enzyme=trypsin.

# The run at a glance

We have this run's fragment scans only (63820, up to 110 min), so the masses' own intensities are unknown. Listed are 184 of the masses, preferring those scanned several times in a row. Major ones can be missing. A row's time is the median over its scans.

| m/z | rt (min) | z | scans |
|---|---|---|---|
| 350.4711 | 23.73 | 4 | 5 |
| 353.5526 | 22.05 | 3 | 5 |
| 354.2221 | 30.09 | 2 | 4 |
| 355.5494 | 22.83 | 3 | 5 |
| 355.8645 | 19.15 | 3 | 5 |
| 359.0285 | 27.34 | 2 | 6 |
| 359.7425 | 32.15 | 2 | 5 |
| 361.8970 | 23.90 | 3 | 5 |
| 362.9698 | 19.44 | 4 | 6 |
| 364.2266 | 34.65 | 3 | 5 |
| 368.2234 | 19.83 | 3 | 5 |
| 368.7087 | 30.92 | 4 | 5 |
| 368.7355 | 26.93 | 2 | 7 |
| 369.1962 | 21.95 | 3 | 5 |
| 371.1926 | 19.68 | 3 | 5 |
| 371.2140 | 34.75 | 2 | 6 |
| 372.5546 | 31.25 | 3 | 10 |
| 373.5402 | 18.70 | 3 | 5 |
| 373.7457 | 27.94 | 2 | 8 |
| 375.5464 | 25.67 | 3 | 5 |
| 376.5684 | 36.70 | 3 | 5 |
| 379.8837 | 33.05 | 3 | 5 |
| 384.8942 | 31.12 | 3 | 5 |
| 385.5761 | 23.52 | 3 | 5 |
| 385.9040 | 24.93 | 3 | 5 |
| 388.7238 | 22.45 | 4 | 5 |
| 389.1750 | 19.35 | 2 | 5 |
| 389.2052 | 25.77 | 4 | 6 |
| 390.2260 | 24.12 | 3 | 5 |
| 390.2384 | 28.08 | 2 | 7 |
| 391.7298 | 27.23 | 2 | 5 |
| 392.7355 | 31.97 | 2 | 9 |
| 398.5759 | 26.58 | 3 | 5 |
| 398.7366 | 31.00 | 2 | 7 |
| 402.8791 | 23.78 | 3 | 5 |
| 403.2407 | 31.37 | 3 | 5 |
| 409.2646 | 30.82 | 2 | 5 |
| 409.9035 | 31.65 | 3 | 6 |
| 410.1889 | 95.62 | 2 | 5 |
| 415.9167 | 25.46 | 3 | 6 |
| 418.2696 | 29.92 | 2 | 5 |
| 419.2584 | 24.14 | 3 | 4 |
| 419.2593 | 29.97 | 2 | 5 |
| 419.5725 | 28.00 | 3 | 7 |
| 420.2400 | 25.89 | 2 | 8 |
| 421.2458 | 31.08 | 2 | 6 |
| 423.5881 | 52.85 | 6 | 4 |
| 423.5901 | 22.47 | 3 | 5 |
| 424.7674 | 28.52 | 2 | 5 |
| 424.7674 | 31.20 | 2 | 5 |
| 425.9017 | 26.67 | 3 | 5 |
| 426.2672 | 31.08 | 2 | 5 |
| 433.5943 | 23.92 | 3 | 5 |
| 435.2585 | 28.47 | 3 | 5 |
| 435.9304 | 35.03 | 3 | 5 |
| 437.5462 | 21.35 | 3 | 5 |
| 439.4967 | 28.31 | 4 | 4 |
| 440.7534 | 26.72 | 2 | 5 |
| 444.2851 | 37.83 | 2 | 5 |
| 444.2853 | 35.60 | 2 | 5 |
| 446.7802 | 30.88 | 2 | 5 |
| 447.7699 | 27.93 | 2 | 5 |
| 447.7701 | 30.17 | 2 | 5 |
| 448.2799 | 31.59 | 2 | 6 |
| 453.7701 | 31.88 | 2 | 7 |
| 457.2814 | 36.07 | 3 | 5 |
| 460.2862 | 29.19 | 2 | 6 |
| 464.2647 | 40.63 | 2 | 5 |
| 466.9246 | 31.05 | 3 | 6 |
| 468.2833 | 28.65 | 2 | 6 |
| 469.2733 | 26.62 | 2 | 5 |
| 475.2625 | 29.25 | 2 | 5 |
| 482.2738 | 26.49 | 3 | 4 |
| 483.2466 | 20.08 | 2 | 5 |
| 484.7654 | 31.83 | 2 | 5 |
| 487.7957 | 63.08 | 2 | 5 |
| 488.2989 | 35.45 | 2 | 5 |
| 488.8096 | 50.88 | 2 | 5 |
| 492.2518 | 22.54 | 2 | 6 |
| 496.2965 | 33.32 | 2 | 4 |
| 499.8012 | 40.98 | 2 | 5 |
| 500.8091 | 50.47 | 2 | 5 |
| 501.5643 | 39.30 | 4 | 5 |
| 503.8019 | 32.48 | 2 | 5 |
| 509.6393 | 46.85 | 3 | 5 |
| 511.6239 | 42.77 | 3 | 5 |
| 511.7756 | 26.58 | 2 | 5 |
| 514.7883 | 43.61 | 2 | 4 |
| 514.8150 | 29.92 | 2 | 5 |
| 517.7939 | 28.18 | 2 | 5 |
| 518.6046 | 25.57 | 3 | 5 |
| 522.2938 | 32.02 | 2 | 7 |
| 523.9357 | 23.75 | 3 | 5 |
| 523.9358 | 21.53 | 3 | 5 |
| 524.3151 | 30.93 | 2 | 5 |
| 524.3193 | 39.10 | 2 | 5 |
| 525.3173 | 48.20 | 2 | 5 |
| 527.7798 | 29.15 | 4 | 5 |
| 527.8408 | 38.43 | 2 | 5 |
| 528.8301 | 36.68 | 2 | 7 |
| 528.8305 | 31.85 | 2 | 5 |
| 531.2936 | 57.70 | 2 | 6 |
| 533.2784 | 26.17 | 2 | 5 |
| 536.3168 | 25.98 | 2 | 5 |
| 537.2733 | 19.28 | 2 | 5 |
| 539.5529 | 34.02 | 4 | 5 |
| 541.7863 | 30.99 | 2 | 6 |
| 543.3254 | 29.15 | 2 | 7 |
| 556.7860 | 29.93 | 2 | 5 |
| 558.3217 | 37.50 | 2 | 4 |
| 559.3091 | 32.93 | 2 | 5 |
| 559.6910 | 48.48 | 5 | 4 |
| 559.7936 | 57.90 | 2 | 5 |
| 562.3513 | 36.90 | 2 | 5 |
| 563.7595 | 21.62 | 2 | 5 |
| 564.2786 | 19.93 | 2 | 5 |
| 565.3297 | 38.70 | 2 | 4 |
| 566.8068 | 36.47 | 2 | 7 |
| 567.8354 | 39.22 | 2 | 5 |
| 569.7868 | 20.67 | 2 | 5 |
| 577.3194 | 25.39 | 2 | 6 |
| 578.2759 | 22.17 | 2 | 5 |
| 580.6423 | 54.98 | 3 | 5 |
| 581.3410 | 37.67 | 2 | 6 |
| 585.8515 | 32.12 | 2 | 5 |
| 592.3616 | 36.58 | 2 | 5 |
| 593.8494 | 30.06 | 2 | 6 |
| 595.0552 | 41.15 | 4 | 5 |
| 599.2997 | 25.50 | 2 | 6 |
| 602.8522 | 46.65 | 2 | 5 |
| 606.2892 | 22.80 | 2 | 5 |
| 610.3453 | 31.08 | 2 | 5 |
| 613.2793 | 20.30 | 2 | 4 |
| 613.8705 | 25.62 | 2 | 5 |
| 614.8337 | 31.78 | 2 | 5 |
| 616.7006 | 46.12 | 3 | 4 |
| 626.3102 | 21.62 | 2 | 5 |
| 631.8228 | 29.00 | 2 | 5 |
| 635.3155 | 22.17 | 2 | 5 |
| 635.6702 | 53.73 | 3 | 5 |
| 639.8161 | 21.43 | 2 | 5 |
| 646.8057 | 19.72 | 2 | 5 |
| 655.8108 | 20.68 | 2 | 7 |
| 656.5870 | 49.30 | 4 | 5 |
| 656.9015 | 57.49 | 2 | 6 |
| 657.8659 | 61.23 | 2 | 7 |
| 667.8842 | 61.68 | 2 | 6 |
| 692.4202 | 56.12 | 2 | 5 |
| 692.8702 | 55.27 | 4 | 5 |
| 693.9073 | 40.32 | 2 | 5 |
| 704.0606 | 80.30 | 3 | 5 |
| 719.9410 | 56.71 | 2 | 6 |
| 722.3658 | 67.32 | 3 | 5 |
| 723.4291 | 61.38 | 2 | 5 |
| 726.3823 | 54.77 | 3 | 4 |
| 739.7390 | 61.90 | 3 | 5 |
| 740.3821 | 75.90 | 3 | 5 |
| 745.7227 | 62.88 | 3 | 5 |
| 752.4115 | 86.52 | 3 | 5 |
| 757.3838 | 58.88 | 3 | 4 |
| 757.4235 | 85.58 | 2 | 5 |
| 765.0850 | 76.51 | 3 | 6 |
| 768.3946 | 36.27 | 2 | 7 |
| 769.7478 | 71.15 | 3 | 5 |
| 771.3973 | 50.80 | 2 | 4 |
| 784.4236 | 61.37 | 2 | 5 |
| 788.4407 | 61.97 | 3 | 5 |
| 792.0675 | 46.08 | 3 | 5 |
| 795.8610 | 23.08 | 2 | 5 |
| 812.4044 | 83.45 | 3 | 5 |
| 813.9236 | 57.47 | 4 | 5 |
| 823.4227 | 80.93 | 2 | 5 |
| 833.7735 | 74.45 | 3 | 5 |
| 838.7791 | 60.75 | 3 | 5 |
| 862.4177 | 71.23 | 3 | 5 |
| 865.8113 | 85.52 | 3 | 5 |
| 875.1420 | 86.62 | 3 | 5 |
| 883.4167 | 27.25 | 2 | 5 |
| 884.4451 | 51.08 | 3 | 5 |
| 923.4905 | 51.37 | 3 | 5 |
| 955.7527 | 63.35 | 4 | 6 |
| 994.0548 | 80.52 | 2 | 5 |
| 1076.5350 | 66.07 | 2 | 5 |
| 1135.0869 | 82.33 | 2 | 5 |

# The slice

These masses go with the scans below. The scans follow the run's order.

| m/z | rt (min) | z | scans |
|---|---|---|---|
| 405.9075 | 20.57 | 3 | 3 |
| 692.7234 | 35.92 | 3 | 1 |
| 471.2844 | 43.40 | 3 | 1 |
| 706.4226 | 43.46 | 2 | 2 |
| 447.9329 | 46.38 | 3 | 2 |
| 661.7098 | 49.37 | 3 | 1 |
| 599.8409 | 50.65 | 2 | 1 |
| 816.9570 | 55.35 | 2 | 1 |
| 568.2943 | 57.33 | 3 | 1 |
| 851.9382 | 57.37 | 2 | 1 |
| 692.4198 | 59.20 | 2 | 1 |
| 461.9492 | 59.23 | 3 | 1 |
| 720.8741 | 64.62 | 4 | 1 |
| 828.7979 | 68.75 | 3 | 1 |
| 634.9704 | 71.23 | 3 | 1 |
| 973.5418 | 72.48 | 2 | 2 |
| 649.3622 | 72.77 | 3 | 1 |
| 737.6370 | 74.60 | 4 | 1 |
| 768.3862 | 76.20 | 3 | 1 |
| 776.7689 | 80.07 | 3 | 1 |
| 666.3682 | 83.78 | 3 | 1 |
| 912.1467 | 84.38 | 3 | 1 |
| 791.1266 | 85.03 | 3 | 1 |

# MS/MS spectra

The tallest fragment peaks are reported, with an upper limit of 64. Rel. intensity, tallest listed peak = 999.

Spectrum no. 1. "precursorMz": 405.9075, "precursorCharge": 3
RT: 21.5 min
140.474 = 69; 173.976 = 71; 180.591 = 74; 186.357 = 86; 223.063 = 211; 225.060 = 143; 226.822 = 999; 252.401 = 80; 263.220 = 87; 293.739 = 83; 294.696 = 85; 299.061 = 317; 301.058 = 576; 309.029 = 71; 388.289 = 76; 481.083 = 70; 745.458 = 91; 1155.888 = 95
Top hit: no peptide assigned

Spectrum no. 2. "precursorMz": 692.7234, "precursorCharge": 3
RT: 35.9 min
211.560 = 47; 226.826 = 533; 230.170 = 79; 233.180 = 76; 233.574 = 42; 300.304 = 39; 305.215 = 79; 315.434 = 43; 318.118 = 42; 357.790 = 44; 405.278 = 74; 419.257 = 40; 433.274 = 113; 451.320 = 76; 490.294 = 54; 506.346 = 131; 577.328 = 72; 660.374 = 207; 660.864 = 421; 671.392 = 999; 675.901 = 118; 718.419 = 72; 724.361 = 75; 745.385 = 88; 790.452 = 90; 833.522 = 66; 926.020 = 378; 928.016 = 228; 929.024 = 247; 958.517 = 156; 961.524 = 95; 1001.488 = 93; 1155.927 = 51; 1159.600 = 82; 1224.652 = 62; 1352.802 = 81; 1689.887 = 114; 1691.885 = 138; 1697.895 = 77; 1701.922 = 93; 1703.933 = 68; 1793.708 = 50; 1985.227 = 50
Top hit: [TMTpro]-QGSM[Oxidation]PEDQK[TMTpro]K[TMTpro]
Match confidence: 90%
Peak identities: 451.32 is y1 +K[TMTpro]; 506.35 is y3++ +QK[TMTpro]; 1352.80 is y6 +PED; 433.27 is b1 +[TMTpro]-Q; 490.29 is b2 +G; 577.33 is b3 +S; 724.36 is b4 +M[Oxidation]; 1001.49 is b7-CH4SO; 405.28 is a1; 671.39 is precursor-CH4SO+++; 305.22 is tag ion

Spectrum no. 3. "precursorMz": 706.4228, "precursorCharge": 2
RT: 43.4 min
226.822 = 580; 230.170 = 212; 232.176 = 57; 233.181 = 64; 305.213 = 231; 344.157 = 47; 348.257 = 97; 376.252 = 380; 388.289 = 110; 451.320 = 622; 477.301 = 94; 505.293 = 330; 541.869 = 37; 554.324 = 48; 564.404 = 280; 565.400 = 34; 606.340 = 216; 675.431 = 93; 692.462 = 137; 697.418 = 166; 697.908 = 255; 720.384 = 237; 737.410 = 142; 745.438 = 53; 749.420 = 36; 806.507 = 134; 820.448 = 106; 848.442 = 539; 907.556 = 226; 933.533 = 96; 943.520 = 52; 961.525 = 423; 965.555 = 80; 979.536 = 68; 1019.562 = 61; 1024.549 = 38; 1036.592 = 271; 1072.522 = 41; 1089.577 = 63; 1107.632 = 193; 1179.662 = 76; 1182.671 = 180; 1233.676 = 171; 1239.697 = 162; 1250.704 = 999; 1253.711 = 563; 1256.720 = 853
Top hit: [TMTpro]-AETNQLK[TMTpro]
Match confidence: 99%
Peak identities: 451.32 is y1 +K[TMTpro]; 564.40 is y2 +L; 692.46 is y3 +Q; 806.51 is y4 +N; 907.56 is y5 +T; 1036.59 is y6 +E; 376.25 is b1 +[TMTpro]-A; 505.29 is b2 +E; 606.34 is b3 +T; 720.38 is b4 +N; 848.44 is b5 +Q; 961.53 is b6 +L; 675.43 is y3-NH3; 1019.56 is y6-NH3; 943.52 is b6-H2O; 348.26 is a1; 477.30 is a2; 820.45 is a5; 933.53 is a6; 697.42 is precursor-H2O++; 697.91 is precursor-NH3++; 344.16 is internal TNQ; 305.21 is tag ion

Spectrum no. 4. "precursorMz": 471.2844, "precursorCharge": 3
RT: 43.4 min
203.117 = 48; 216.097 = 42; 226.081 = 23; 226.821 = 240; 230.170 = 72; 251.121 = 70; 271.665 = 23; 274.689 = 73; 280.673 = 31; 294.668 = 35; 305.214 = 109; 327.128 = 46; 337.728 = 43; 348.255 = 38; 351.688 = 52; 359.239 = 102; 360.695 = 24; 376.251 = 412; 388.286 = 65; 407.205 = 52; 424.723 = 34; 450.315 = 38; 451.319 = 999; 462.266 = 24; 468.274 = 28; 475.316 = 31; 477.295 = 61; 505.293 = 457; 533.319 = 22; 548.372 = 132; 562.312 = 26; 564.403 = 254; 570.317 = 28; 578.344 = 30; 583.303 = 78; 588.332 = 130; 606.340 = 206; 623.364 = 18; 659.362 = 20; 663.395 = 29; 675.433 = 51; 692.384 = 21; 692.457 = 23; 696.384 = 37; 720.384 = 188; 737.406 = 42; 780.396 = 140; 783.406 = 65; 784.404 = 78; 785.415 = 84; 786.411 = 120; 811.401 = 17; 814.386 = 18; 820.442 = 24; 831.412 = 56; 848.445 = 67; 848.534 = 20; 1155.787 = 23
Same neutral mass as scan 3, at another charge and at about the same time. Shared peaks include that scan's b1, b2, b3, b4, b5, y1, y2 and y3.
Top hit: [TMTpro]-AETNQLK[TMTpro]
Match confidence: 99%
Peak identities: 451.32 is y1 +K[TMTpro]; 564.40 is y2 +L; 692.46 is y3 +Q; 376.25 is b1 +[TMTpro]-A; 505.29 is b2 +E; 606.34 is b3 +T; 720.38 is b4 +N; 848.45 is b5 +Q; 675.43 is y3-NH3; 588.33 is b3-H2O; 831.41 is b5-NH3; 348.26 is a1; 477.30 is a2; 578.34 is a3; 692.38 is a4; 820.44 is a5; 216.10 is internal TN; 305.21 is tag ion

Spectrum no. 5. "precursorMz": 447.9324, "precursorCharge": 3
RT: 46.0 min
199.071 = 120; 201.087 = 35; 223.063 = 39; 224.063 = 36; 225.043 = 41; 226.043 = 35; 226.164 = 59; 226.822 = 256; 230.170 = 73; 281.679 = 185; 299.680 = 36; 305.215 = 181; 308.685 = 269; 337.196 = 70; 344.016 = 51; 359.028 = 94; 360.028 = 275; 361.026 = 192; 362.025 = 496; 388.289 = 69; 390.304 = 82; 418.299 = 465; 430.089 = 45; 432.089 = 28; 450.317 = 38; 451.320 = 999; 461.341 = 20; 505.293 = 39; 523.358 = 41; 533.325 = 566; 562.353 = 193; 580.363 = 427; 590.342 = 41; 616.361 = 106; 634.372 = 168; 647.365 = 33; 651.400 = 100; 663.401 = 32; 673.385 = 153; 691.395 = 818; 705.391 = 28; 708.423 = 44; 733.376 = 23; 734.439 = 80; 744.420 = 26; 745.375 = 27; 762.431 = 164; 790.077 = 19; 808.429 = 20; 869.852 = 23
Top hit: [TMTpro]-IDTGAEK[TMTpro]
Match confidence: 99%
Peak identities: 451.32 is y1 +K[TMTpro]; 226.16 is y1++; 580.36 is y2 +E; 651.40 is y3 +A; 708.42 is y4 +G; 418.30 is b1 +[TMTpro]-I; 533.33 is b2 +D; 634.37 is b3 +T; 691.40 is b4 +G; 762.43 is b5 +A; 562.35 is y2-H2O; 281.68 is y2-H2O++; 616.36 is b3-H2O; 673.39 is b4-H2O; 744.42 is b5-H2O; 390.30 is a1; 663.40 is a4; 734.44 is a5; 201.09 is internal AE; 305.22 is tag ion

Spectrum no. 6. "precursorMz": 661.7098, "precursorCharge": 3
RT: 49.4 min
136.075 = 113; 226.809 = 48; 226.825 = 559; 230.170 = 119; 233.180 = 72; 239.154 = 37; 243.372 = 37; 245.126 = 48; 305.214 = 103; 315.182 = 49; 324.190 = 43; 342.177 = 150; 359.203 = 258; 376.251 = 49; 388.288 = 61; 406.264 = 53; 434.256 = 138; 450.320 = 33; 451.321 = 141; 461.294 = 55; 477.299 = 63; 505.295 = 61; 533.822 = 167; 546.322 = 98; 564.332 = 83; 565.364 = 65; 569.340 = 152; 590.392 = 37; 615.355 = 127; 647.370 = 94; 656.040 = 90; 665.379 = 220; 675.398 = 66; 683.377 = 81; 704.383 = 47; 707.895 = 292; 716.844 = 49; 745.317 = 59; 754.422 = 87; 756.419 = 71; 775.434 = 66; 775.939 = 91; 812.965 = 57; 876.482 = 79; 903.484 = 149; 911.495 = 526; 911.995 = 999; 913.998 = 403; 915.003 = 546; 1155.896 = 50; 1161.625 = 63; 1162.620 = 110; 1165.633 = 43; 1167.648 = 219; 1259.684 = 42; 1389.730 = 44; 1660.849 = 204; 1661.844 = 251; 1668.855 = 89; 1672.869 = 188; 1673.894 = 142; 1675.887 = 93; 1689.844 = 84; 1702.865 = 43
Top hit: [TMTpro]-EAEK[TMTpro]YANPIPSR
Match confidence: 99%
Peak identities: 359.20 is y3 +PSR; 569.34 is y5 +PI; 683.38 is y6 +N; 754.42 is y7 +A; 675.40 is y9++ +K[TMTpro]Y; 775.43 is y11++ +AE; 434.26 is b1 +[TMTpro]-E; 505.30 is b2 +A; 533.82 is b4++ +EK[TMTpro]; 615.36 is b5++ +Y; 707.90 is b7++ +AN; 756.42 is b8++ +P; 812.97 is b9++ +I; 245.13 is y2-NH3; 342.18 is y3-NH3; 665.38 is y6-H2O; 406.26 is a1; 477.30 is a2; 656.04 is precursor-NH3+++; 136.08 is imm. Y; 305.21 is tag ion; 775.94 is y11++ iso1

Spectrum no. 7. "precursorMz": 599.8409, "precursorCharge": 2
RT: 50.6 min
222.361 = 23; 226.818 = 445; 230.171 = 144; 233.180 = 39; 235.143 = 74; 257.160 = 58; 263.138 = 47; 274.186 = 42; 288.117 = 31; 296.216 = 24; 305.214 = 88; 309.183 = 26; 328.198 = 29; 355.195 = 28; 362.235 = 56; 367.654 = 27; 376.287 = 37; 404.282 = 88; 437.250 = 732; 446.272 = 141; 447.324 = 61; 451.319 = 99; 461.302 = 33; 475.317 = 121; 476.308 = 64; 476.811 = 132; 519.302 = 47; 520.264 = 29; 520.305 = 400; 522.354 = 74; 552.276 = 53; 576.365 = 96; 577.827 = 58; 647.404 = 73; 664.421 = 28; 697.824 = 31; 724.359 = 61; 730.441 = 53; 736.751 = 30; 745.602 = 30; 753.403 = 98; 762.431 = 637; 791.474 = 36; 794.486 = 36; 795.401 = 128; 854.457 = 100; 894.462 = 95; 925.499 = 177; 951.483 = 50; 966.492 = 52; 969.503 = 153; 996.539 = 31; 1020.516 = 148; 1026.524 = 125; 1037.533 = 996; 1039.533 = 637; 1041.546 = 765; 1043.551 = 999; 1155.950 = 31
Top hit: [TMTpro]-GITADYVR
Match confidence: 99%
Peak identities: 274.19 is y2 +VR; 437.25 is y3 +Y; 552.28 is y4 +D; 724.36 is y6 +TA; 362.24 is b1 +[TMTpro]-G; 475.32 is b2 +I; 576.37 is b3 +T; 647.40 is b4 +A; 762.43 is b5 +D; 925.50 is b6 +Y; 257.16 is y2-NH3; 447.32 is a2; 288.12 is internal TAD; 305.21 is tag ion

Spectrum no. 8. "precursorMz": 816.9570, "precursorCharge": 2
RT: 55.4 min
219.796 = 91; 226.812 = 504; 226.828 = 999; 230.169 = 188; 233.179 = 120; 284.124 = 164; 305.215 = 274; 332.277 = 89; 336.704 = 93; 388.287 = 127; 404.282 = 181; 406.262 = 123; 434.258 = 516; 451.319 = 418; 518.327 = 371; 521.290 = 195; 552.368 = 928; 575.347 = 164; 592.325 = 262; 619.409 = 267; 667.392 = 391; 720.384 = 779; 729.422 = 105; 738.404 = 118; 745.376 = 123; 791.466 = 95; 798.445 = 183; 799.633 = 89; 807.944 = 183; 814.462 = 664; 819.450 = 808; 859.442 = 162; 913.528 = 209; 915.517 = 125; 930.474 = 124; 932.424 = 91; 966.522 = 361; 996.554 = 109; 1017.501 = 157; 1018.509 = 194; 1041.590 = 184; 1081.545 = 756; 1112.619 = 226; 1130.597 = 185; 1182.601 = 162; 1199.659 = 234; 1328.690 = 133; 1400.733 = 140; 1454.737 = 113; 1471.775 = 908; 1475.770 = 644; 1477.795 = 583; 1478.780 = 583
Top hit: [TMTpro]-ESAQVFDTK[TMTpro]
Match confidence: 99%
Peak identities: 451.32 is y1 +K[TMTpro]; 552.37 is y2 +T; 667.39 is y3 +D; 814.46 is y4 +F; 913.53 is y5 +V; 1041.59 is y6 +Q; 1112.62 is y7 +A; 1199.66 is y8 +S; 434.26 is b1 +[TMTpro]-E; 521.29 is b2 +S; 592.33 is b3 +A; 720.38 is b4 +Q; 819.45 is b5 +V; 966.52 is b6 +F; 1081.55 is b7 +D; 1182.60 is b8 +T; 406.26 is a1; 807.94 is precursor-H2O++; 305.22 is tag ion
Probably co-isolated: [TMTpro]-VNPGGSVSDTVISAGGGQSLQGR [z=3] - 518.33 is b2; 729.42 is b5; 859.44 is y9; 915.52 is b7; 930.47 is y10; 1017.50 is y11; 1130.60 is y12

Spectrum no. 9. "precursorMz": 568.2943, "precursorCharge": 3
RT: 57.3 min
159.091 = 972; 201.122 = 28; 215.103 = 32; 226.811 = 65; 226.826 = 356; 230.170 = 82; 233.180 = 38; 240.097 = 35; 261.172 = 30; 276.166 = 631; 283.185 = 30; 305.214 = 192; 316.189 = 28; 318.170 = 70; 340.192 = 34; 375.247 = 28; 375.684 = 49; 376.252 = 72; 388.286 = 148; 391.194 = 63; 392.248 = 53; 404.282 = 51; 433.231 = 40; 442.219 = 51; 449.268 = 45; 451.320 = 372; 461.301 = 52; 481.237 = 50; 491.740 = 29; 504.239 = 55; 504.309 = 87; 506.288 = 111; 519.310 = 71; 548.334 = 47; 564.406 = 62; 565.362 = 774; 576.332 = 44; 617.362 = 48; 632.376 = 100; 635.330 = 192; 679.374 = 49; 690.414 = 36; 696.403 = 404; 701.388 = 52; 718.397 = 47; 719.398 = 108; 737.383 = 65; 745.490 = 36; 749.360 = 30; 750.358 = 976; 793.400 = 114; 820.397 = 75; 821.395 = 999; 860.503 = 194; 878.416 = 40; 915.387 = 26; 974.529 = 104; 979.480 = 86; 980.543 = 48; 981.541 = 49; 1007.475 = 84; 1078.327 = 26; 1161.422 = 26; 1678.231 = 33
Top hit: [TMTpro]-SGGEDAWMNK[TMTpro]
Match confidence: 99%
Peak identities: 451.32 is y1 +K[TMTpro]; 565.36 is y2 +N; 283.19 is y2++; 696.40 is y3 +M; 392.25 is b1 +[TMTpro]-S; 449.27 is b2 +G; 506.29 is b3 +G; 635.33 is b4 +E; 750.36 is b5 +D; 821.40 is b6 +A; 1007.48 is b7 +W; 548.33 is y2-NH3; 679.37 is y3-NH3; 340.19 is y3-NH3++; 433.23 is y4-NH3++; 793.40 is a6; 979.48 is a7; 159.09 is imm. W; 305.21 is tag ion

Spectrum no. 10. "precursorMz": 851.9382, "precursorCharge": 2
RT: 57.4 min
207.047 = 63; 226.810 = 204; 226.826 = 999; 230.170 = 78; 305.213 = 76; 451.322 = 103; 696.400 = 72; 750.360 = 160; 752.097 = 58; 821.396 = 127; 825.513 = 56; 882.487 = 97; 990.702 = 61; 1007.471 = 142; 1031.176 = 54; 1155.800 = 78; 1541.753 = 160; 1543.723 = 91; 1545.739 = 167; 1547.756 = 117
Same neutral mass as scan 9, at another charge and at about the same time. Shared peaks include that scan's b5, b6, b7, y1 and y3.
Top hit: [TMTpro]-SGGEDAWMNK[TMTpro]
Match confidence: 90%
Peak identities: 451.32 is y1 +K[TMTpro]; 696.40 is y3 +MN; 882.49 is y4 +W; 750.36 is b5; 821.40 is b6 +A; 1007.47 is b7 +W; 305.21 is tag ion

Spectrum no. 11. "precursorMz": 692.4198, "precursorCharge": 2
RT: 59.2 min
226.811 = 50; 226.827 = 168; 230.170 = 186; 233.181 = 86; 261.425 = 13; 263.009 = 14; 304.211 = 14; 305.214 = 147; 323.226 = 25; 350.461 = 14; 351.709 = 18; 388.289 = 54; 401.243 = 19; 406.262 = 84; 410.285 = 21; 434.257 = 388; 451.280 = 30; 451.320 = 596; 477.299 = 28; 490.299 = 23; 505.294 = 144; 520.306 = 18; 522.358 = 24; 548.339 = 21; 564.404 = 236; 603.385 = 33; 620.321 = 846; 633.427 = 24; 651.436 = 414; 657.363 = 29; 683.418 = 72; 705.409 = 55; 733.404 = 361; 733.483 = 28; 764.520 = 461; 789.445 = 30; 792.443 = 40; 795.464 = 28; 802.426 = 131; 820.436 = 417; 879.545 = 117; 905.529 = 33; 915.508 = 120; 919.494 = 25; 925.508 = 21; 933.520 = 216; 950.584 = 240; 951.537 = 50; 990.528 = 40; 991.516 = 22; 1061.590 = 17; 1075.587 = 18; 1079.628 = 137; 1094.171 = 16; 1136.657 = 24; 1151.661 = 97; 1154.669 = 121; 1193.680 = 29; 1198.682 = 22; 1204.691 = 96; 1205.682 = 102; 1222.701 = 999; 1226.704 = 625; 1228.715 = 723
Top hit: [TMTpro]-EADLSLK[TMTpro]
Match confidence: 99%
Peak identities: 451.32 is y1 +K[TMTpro]; 564.40 is y2 +L; 651.44 is y3 +S; 764.52 is y4 +L; 879.55 is y5 +D; 950.58 is y6 +A; 434.26 is b1 +[TMTpro]-E; 505.29 is b2 +A; 620.32 is b3 +D; 733.40 is b4 +L; 820.44 is b5 +S; 933.52 is b6 +L; 633.43 is y3-H2O; 802.43 is b5-H2O; 915.51 is b6-H2O; 406.26 is a1; 477.30 is a2; 705.41 is a4; 792.44 is a5; 905.53 is a6; 683.42 is precursor-H2O++; 305.21 is tag ion

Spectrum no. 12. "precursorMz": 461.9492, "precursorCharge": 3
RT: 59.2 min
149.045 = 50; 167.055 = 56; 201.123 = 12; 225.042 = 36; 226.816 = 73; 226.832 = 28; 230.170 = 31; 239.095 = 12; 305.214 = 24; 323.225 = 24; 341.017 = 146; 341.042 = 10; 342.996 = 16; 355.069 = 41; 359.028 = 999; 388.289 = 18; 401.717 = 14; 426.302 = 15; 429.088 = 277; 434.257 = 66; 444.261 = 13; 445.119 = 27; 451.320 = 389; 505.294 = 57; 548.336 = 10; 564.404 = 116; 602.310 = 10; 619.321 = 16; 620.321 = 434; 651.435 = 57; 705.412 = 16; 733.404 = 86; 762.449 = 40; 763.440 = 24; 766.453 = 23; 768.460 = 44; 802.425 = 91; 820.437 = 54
Same neutral mass as scan 11, in a different charge state and at about the same time. Recurring here: that scan's b1, b2, b3, b4, b5, y1, y2 and y3.
Top hit: [TMTpro]-EADLSLK[TMTpro]
Match confidence: 99%
Peak identities: 451.32 is y1 +K[TMTpro]; 564.40 is y2 +L; 651.44 is y3 +S; 434.26 is b1 +[TMTpro]-E; 505.29 is b2 +A; 620.32 is b3 +D; 733.40 is b4 +L; 820.44 is b5 +S; 602.31 is b3-H2O; 802.43 is b5-H2O; 705.41 is a4; 305.21 is tag ion

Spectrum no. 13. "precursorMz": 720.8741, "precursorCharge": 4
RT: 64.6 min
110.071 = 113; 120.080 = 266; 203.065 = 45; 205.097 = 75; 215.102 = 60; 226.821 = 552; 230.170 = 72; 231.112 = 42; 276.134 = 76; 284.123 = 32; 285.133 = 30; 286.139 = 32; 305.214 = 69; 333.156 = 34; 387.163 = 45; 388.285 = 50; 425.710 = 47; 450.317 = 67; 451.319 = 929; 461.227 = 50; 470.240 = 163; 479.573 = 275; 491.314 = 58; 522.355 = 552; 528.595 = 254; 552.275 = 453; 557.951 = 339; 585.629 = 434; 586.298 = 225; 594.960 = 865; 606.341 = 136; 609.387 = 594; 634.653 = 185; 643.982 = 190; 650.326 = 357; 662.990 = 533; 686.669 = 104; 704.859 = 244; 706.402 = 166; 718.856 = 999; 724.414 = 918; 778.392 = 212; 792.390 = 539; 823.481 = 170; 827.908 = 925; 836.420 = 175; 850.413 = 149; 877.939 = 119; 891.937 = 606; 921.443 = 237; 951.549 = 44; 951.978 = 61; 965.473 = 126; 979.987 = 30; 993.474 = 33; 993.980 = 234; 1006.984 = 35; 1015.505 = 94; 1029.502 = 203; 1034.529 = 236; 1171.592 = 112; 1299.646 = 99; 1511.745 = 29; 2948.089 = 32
Top hit: [TMTpro]-SVDDEALHQHFAQFGAVDSAK[TMTpro]
Match confidence: 99%
Peak identities: 451.32 is y1 +K[TMTpro]; 522.36 is y2 +A; 609.39 is y3 +S; 724.41 is y4 +D; 823.48 is y5 +V; 491.31 is b2 +[TMTpro]-SV; 606.34 is b3 +D; 850.41 is b5 +DE; 921.44 is b6 +A; 1034.53 is b7 +L; 1171.59 is b8 +H; 586.30 is b8++; 1299.65 is b9 +Q; 650.33 is b9++; 718.86 is b10++ +H; 479.57 is b10+++; 792.39 is b11++ +F; 528.60 is b11+++; 827.91 is b12++ +A; 552.28 is b12+++; 891.94 is b13++ +Q; 594.96 is b13+++; 965.47 is b14++ +F; 643.98 is b14+++; 993.98 is b15++ +G; 662.99 is b15+++; 1029.50 is b16++ +A; 686.67 is b16+++; 706.40 is y4-H2O; 203.07 is internal DS; 205.10 is internal FG; 215.10 is internal VD; 276.13 is internal QF; 285.13 is internal HF; 286.14 is internal AVD; 333.16 is internal QFG; 110.07 is imm. H; 120.08 is imm. F; 305.21 is tag ion

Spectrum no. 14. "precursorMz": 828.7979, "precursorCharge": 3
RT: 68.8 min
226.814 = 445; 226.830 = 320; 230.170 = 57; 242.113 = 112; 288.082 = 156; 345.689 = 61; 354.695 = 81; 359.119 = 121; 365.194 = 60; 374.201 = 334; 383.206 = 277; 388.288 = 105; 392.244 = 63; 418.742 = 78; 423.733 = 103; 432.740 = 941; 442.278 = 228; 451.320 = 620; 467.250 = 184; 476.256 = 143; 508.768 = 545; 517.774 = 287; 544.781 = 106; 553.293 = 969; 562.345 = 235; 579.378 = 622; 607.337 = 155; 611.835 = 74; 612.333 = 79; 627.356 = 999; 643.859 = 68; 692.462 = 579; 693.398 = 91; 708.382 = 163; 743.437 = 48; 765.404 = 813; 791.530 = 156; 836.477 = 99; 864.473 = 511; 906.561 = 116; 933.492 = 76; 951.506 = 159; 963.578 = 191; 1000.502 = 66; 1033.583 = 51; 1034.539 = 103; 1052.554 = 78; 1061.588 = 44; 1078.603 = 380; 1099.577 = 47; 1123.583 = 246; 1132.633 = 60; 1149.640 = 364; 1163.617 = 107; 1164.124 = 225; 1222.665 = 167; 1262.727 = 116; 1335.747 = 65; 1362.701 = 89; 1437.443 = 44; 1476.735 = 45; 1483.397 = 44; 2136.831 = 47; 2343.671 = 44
Top hit: [TMTpro]-STNTGVSTAVLAN[Deamidated]GDVLQK[TMTpro]
Match confidence: 99%
Peak identities: 451.32 is y1 +K[TMTpro]; 579.38 is y2 +Q; 692.46 is y3 +L; 791.53 is y4 +V; 906.56 is y5 +D; 963.58 is y6 +G; 1078.60 is y7 +N[Deamidated]; 1149.64 is y8 +A; 1262.73 is y9 +L; 392.24 is b1 +[TMTpro]-S; 607.34 is b3 +TN; 708.38 is b4 +T; 765.40 is b5 +G; 864.47 is b6 +V; 951.51 is b7 +S; 1052.55 is b8 +T; 1123.58 is b9 +A; 1222.67 is b10 +V; 1335.75 is b11 +L; 1061.59 is y7-NH3; 933.49 is b7-H2O; 1034.54 is b8-H2O; 836.48 is a6; 288.08 is internal N[Deamidated]GD; 359.12 is internal AN[Deamidated]GD

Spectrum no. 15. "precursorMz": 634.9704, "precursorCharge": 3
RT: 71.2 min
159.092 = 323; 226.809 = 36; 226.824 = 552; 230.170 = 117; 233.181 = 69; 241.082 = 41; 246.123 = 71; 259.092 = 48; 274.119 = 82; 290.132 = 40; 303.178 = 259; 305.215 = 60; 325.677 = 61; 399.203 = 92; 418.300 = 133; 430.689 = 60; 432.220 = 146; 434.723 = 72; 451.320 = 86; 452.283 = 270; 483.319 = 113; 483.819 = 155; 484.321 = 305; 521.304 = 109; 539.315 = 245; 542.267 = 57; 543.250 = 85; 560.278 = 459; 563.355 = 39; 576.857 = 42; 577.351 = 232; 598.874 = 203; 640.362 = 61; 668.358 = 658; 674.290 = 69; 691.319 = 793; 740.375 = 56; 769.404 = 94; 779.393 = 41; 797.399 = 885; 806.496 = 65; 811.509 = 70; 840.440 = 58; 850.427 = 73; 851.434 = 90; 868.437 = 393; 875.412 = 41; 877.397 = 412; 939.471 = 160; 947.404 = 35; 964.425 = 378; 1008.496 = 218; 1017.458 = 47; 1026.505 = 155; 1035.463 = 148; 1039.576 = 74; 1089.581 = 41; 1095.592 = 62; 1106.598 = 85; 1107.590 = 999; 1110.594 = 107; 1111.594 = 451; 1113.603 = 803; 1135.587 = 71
Top hit: [TMTpro]-FSEEAASWMQEQR
Match confidence: 99%
Peak identities: 303.18 is y2 +QR; 432.22 is y3 +E; 560.28 is y4 +Q; 691.32 is y5 +M; 877.40 is y6 +W; 964.43 is y7 +S; 1035.46 is y8 +A; 452.28 is b1 +[TMTpro]-F; 539.32 is b2 +S; 668.36 is b3 +E; 797.40 is b4 +E; 868.44 is b5 +A; 939.47 is b6 +A; 1026.51 is b7 +S; 542.27 is y4-H2O; 543.25 is y4-NH3; 674.29 is y5-NH3; 430.69 is y6-NH3++; 947.40 is y7-NH3; 1017.46 is y8-H2O; 521.30 is b2-H2O; 779.39 is b4-H2O; 850.43 is b5-H2O; 1008.50 is b7-H2O; 640.36 is a3; 769.40 is a4; 840.44 is a5; 241.08 is internal EE-H2O; 246.12 is internal SW-CO; 259.09 is internal EE; 274.12 is internal SW; 159.09 is imm. W; 305.22 is tag ion

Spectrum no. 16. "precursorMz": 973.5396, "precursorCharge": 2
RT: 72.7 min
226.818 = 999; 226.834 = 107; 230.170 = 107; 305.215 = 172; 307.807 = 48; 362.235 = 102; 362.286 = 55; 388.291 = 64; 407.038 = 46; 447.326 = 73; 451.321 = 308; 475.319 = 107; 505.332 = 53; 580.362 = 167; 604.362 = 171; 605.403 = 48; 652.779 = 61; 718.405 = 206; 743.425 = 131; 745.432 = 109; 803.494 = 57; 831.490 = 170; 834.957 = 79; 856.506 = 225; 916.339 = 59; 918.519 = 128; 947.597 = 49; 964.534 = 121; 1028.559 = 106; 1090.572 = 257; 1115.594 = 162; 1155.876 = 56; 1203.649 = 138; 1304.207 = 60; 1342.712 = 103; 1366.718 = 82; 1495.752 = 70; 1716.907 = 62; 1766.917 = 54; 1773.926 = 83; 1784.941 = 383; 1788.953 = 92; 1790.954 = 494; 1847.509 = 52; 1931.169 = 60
Top hit: [TMTpro]-GLENLSGDLYEK[TMTpro]
Match confidence: 99%
Peak identities: 451.32 is y1 +K[TMTpro]; 580.36 is y2 +E; 743.43 is y3 +Y; 856.51 is y4 +L; 1028.56 is y6 +GD; 1115.59 is y7 +S; 1342.71 is y9 +NL; 362.24 is b1 +[TMTpro]-G; 475.32 is b2 +L; 604.36 is b3 +E; 718.41 is b4 +N; 831.49 is b5 +L; 918.52 is b6 +S; 1090.57 is b8 +GD; 1203.65 is b9 +L; 1366.72 is b10 +Y; 1495.75 is b11 +E; 447.33 is a2; 803.49 is a5; 964.53 is precursor-H2O++; 305.22 is tag ion

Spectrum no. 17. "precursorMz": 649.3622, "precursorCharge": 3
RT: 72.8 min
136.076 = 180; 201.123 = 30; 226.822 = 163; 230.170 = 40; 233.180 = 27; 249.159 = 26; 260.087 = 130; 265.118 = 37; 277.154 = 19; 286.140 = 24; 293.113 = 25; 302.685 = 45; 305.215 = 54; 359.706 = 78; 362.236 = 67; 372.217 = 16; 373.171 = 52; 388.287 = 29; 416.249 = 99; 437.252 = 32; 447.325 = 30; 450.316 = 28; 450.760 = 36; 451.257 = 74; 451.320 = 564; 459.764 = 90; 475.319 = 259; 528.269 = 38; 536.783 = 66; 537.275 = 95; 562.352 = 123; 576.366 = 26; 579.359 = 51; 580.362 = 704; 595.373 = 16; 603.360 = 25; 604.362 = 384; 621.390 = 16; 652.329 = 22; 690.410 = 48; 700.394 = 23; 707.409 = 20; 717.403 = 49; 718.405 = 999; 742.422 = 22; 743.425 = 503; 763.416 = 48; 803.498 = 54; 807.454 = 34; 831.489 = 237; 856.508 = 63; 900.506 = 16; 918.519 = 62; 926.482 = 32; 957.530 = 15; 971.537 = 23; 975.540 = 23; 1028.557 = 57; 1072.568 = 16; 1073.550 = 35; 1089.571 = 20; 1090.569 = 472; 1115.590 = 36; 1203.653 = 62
Same neutral mass as scan 16, at another charge and at about the same time. Recurring here: that scan's b8, b9, y1, y2, y3, y4, y6 and y7.
Top hit: [TMTpro]-GLENLSGDLYEK[TMTpro]
Match confidence: 99%
Peak identities: 451.32 is y1 +K[TMTpro]; 580.36 is y2 +E; 743.43 is y3 +Y; 372.22 is y3++; 856.51 is y4 +L; 971.54 is y5 +D; 1028.56 is y6 +G; 1115.59 is y7 +S; 362.24 is b1 +[TMTpro]-G; 475.32 is b2 +L; 604.36 is b3 +E; 718.41 is b4 +N; 831.49 is b5 +L; 918.52 is b6 +S; 975.54 is b7 +G; 1090.57 is b8 +D; 1203.65 is b9 +L; 562.35 is y2-H2O; 700.39 is b4-H2O; 900.51 is b6-H2O; 957.53 is b7-H2O; 1072.57 is b8-H2O; 1073.55 is b8-NH3; 447.33 is a2; 576.37 is a3; 690.41 is a4; 803.50 is a5; 201.12 is internal LS; 249.16 is internal LY-CO; 260.09 is internal SGD; 265.12 is internal YE-CO; 277.15 is internal LY; 286.14 is internal GDL; 293.11 is internal YE; 373.17 is internal LSGD; 136.08 is imm. Y; 305.22 is tag ion
Probably co-isolated: [TMTpro]-TDLEYVLPDGSK[TMTpro] [z=3] - 595.37 is y3; 763.42 is b4; 807.45 is y5; 926.48 is b5

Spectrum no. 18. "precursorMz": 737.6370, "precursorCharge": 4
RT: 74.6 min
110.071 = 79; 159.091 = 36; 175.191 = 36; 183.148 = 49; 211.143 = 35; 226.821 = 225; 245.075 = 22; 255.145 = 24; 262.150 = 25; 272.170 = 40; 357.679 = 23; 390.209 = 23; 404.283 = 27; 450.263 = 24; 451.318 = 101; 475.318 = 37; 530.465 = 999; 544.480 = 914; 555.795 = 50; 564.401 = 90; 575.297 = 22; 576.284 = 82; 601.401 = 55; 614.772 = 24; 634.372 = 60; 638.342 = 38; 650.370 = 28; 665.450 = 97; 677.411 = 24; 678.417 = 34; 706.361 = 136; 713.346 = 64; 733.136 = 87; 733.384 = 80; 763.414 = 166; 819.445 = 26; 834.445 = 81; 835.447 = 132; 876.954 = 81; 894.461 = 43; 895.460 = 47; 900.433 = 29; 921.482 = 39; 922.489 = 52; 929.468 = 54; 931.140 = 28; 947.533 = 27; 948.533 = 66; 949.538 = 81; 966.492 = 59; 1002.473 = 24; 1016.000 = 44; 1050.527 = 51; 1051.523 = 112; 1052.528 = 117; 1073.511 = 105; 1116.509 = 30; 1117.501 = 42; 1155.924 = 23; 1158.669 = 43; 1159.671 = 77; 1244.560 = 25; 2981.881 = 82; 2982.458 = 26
Top hit: [TMTpro]-ISGYRNDVSDLIDYDDHTLK[TMTpro]
Match confidence: 90%
Peak identities: 451.32 is y1 +K[TMTpro]; 564.40 is y2 +L; 665.45 is y3 +T; 555.80 is b7++; 706.36 is b10++ +VSD; 819.45 is b12++ +LI; 876.95 is b13++ +D; 1016.00 is b15++ +YD; 1073.51 is b16++ +D; 450.26 is y5-H2O++; 733.14 is precursor-H2O++++; 733.38 is precursor-NH3++++; 110.07 is imm. H
Probably co-isolated: [TMTpro]-TLDEMAQDTWHWQSR [z=3] - 262.15 is y2; 390.21 is y3; 576.28 is y4; 634.37 is b3; 713.35 is y5; 763.41 is b4

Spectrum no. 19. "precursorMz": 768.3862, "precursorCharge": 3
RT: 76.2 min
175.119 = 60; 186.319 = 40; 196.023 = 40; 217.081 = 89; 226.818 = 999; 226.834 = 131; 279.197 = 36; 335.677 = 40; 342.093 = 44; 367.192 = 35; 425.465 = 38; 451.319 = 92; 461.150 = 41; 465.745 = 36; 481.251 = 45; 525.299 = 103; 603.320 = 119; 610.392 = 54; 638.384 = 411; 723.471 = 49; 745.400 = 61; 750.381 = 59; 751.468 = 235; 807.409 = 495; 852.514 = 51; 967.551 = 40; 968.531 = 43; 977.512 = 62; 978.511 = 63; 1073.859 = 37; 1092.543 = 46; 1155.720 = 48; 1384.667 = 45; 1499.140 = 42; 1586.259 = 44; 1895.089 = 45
Top hit: [TMTpro]-YGLITDEDDGIGFSQVNR
Match confidence: 99%
Peak identities: 175.12 is y1 +R; 603.32 is y5; 807.41 is y7 +GF; 977.51 is y9 +GI; 1092.54 is y10 +D; 525.30 is b2 +[TMTpro]-YG; 638.38 is b3 +L; 751.47 is b4 +I; 852.51 is b5 +T; 610.39 is a3; 723.47 is a4; 217.08 is internal TD; 461.15 is internal TDED; 978.51 is y9 iso1

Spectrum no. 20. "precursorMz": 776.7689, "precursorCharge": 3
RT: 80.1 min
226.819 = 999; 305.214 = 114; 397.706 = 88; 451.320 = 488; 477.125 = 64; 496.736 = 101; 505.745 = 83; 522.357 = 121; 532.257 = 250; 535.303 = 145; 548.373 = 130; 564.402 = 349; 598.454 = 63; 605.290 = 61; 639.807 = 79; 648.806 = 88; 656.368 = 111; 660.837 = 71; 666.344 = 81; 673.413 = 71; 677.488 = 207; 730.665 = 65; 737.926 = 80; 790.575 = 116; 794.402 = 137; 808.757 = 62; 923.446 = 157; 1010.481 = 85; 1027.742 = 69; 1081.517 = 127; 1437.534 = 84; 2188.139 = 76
Top hit: [TMTpro]-TEMQESAQSEILILK[TMTpro]
Match confidence: 99%
Peak identities: 451.32 is y1 +K[TMTpro]; 564.40 is y2 +L; 677.49 is y3 +I; 790.58 is y4 +L; 535.30 is b2 +[TMTpro]-TE; 666.34 is b3 +M; 794.40 is b4 +Q; 923.45 is b5 +E; 1010.48 is b6 +S; 1081.52 is b7 +A; 305.21 is tag ion

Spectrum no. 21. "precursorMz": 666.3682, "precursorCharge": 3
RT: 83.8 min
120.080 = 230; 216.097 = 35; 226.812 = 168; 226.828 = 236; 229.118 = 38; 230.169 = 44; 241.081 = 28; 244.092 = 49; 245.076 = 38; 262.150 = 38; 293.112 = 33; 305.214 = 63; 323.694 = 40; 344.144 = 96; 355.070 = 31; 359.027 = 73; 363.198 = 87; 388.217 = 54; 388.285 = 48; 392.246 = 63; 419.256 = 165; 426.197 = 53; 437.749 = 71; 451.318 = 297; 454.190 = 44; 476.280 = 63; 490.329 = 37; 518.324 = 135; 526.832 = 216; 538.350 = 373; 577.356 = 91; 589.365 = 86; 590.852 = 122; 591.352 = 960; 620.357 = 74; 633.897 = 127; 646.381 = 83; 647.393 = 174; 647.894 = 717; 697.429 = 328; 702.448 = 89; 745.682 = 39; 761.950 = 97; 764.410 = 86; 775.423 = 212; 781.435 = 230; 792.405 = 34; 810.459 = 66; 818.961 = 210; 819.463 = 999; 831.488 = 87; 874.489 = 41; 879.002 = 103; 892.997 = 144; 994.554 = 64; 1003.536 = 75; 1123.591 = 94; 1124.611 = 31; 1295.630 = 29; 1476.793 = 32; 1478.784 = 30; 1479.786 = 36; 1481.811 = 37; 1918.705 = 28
Top hit: [TMTpro]-NVQEVEYELLLTSR
Match confidence: 99%
Peak identities: 262.15 is y2 +SR; 363.20 is y3 +T; 476.28 is y4 +L; 589.37 is y5 +L; 702.45 is y6 +L; 831.49 is y7 +E; 994.55 is y8 +Y; 1123.59 is y9 +E; 419.26 is b1 +[TMTpro]-N; 518.32 is b2 +V; 646.38 is b3 +Q; 775.42 is b4 +E; 874.49 is b5 +V; 1003.54 is b6 +E; 1295.63 is b8 +YE; 490.33 is a2; 305.21 is tag ion

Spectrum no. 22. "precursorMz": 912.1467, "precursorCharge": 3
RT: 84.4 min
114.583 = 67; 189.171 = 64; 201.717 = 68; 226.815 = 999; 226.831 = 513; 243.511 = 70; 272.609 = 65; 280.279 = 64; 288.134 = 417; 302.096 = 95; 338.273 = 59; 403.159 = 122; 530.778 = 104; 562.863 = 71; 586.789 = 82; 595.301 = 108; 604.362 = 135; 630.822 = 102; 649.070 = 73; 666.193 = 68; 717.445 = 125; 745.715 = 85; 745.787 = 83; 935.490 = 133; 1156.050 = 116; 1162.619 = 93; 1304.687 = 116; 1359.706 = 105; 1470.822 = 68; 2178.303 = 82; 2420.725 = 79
Top hit: [TMTpro]-ALDINNDEAVAAANLGAIYVQER
Match confidence: 90%
Peak identities: 935.49 is y8; 1162.62 is y10 +NL; 1304.69 is y12 +AA; 604.36 is b3 +[TMTpro]-ALD; 717.45 is b4 +I; 1359.71 is b10

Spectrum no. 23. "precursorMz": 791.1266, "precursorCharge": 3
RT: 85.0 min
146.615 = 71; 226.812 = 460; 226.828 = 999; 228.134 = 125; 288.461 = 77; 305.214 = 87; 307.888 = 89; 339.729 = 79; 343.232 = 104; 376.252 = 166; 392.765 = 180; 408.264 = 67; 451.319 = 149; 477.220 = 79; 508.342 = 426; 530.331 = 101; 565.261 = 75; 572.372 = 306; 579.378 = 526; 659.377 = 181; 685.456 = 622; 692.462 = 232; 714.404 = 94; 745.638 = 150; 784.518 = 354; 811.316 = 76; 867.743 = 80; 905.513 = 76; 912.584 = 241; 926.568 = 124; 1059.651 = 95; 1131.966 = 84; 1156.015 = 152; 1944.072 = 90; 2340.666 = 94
Top hit: [TMTpro]-APVIVQFSNGGASFIAGK[TMTpro]
Match confidence: 99%
Peak identities: 451.32 is y1 +K[TMTpro]; 508.34 is y2 +G; 579.38 is y3 +A; 692.46 is y4 +I; 926.57 is y6 +SF; 376.25 is b1 +[TMTpro]-A; 572.37 is b3 +PV; 685.46 is b4 +I; 784.52 is b5 +V; 912.58 is b6 +Q; 1059.65 is b7 +F; 228.13 is internal VQ; 305.21 is tag ion

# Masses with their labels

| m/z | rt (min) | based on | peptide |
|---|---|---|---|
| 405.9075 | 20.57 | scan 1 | no label |
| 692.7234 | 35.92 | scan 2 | [TMTpro]-QGSM[Oxidation]PEDQK[TMTpro]K[TMTpro] |
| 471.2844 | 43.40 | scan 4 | [TMTpro]-AETNQLK[TMTpro] |
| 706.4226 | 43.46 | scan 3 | [TMTpro]-AETNQLK[TMTpro] |
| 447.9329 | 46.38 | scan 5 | [TMTpro]-IDTGAEK[TMTpro] |
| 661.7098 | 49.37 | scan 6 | [TMTpro]-EAEK[TMTpro]YANPIPSR |
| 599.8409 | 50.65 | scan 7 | [TMTpro]-GITADYVR |
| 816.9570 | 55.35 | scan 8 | [TMTpro]-ESAQVFDTK[TMTpro] |
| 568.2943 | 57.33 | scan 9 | [TMTpro]-SGGEDAWMNK[TMTpro] |
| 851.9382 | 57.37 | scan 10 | [TMTpro]-SGGEDAWMNK[TMTpro] |
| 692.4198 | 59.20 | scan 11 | [TMTpro]-EADLSLK[TMTpro] |
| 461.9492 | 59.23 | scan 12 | [TMTpro]-EADLSLK[TMTpro] |
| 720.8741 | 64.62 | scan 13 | [TMTpro]-SVDDEALHQHFAQFGAVDSAK[TMTpro] |
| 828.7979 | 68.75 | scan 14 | [TMTpro]-STNTGVSTAVLAN[Deamidated]GDVLQK[TMTpro] |
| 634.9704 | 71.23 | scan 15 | [TMTpro]-FSEEAASWMQEQR |
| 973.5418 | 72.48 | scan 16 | [TMTpro]-GLENLSGDLYEK[TMTpro] |
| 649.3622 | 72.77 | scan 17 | [TMTpro]-GLENLSGDLYEK[TMTpro] |
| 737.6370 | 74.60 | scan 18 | [TMTpro]-ISGYRNDVSDLIDYDDHTLK[TMTpro] |
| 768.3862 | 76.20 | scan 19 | [TMTpro]-YGLITDEDDGIGFSQVNR |
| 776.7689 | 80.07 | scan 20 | [TMTpro]-TEMQESAQSEILILK[TMTpro] |
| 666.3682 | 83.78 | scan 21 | [TMTpro]-NVQEVEYELLLTSR |
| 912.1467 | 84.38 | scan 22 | [TMTpro]-ALDINNDEAVAAANLGAIYVQER |
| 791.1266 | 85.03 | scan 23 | [TMTpro]-APVIVQFSNGGASFIAGK[TMTpro] |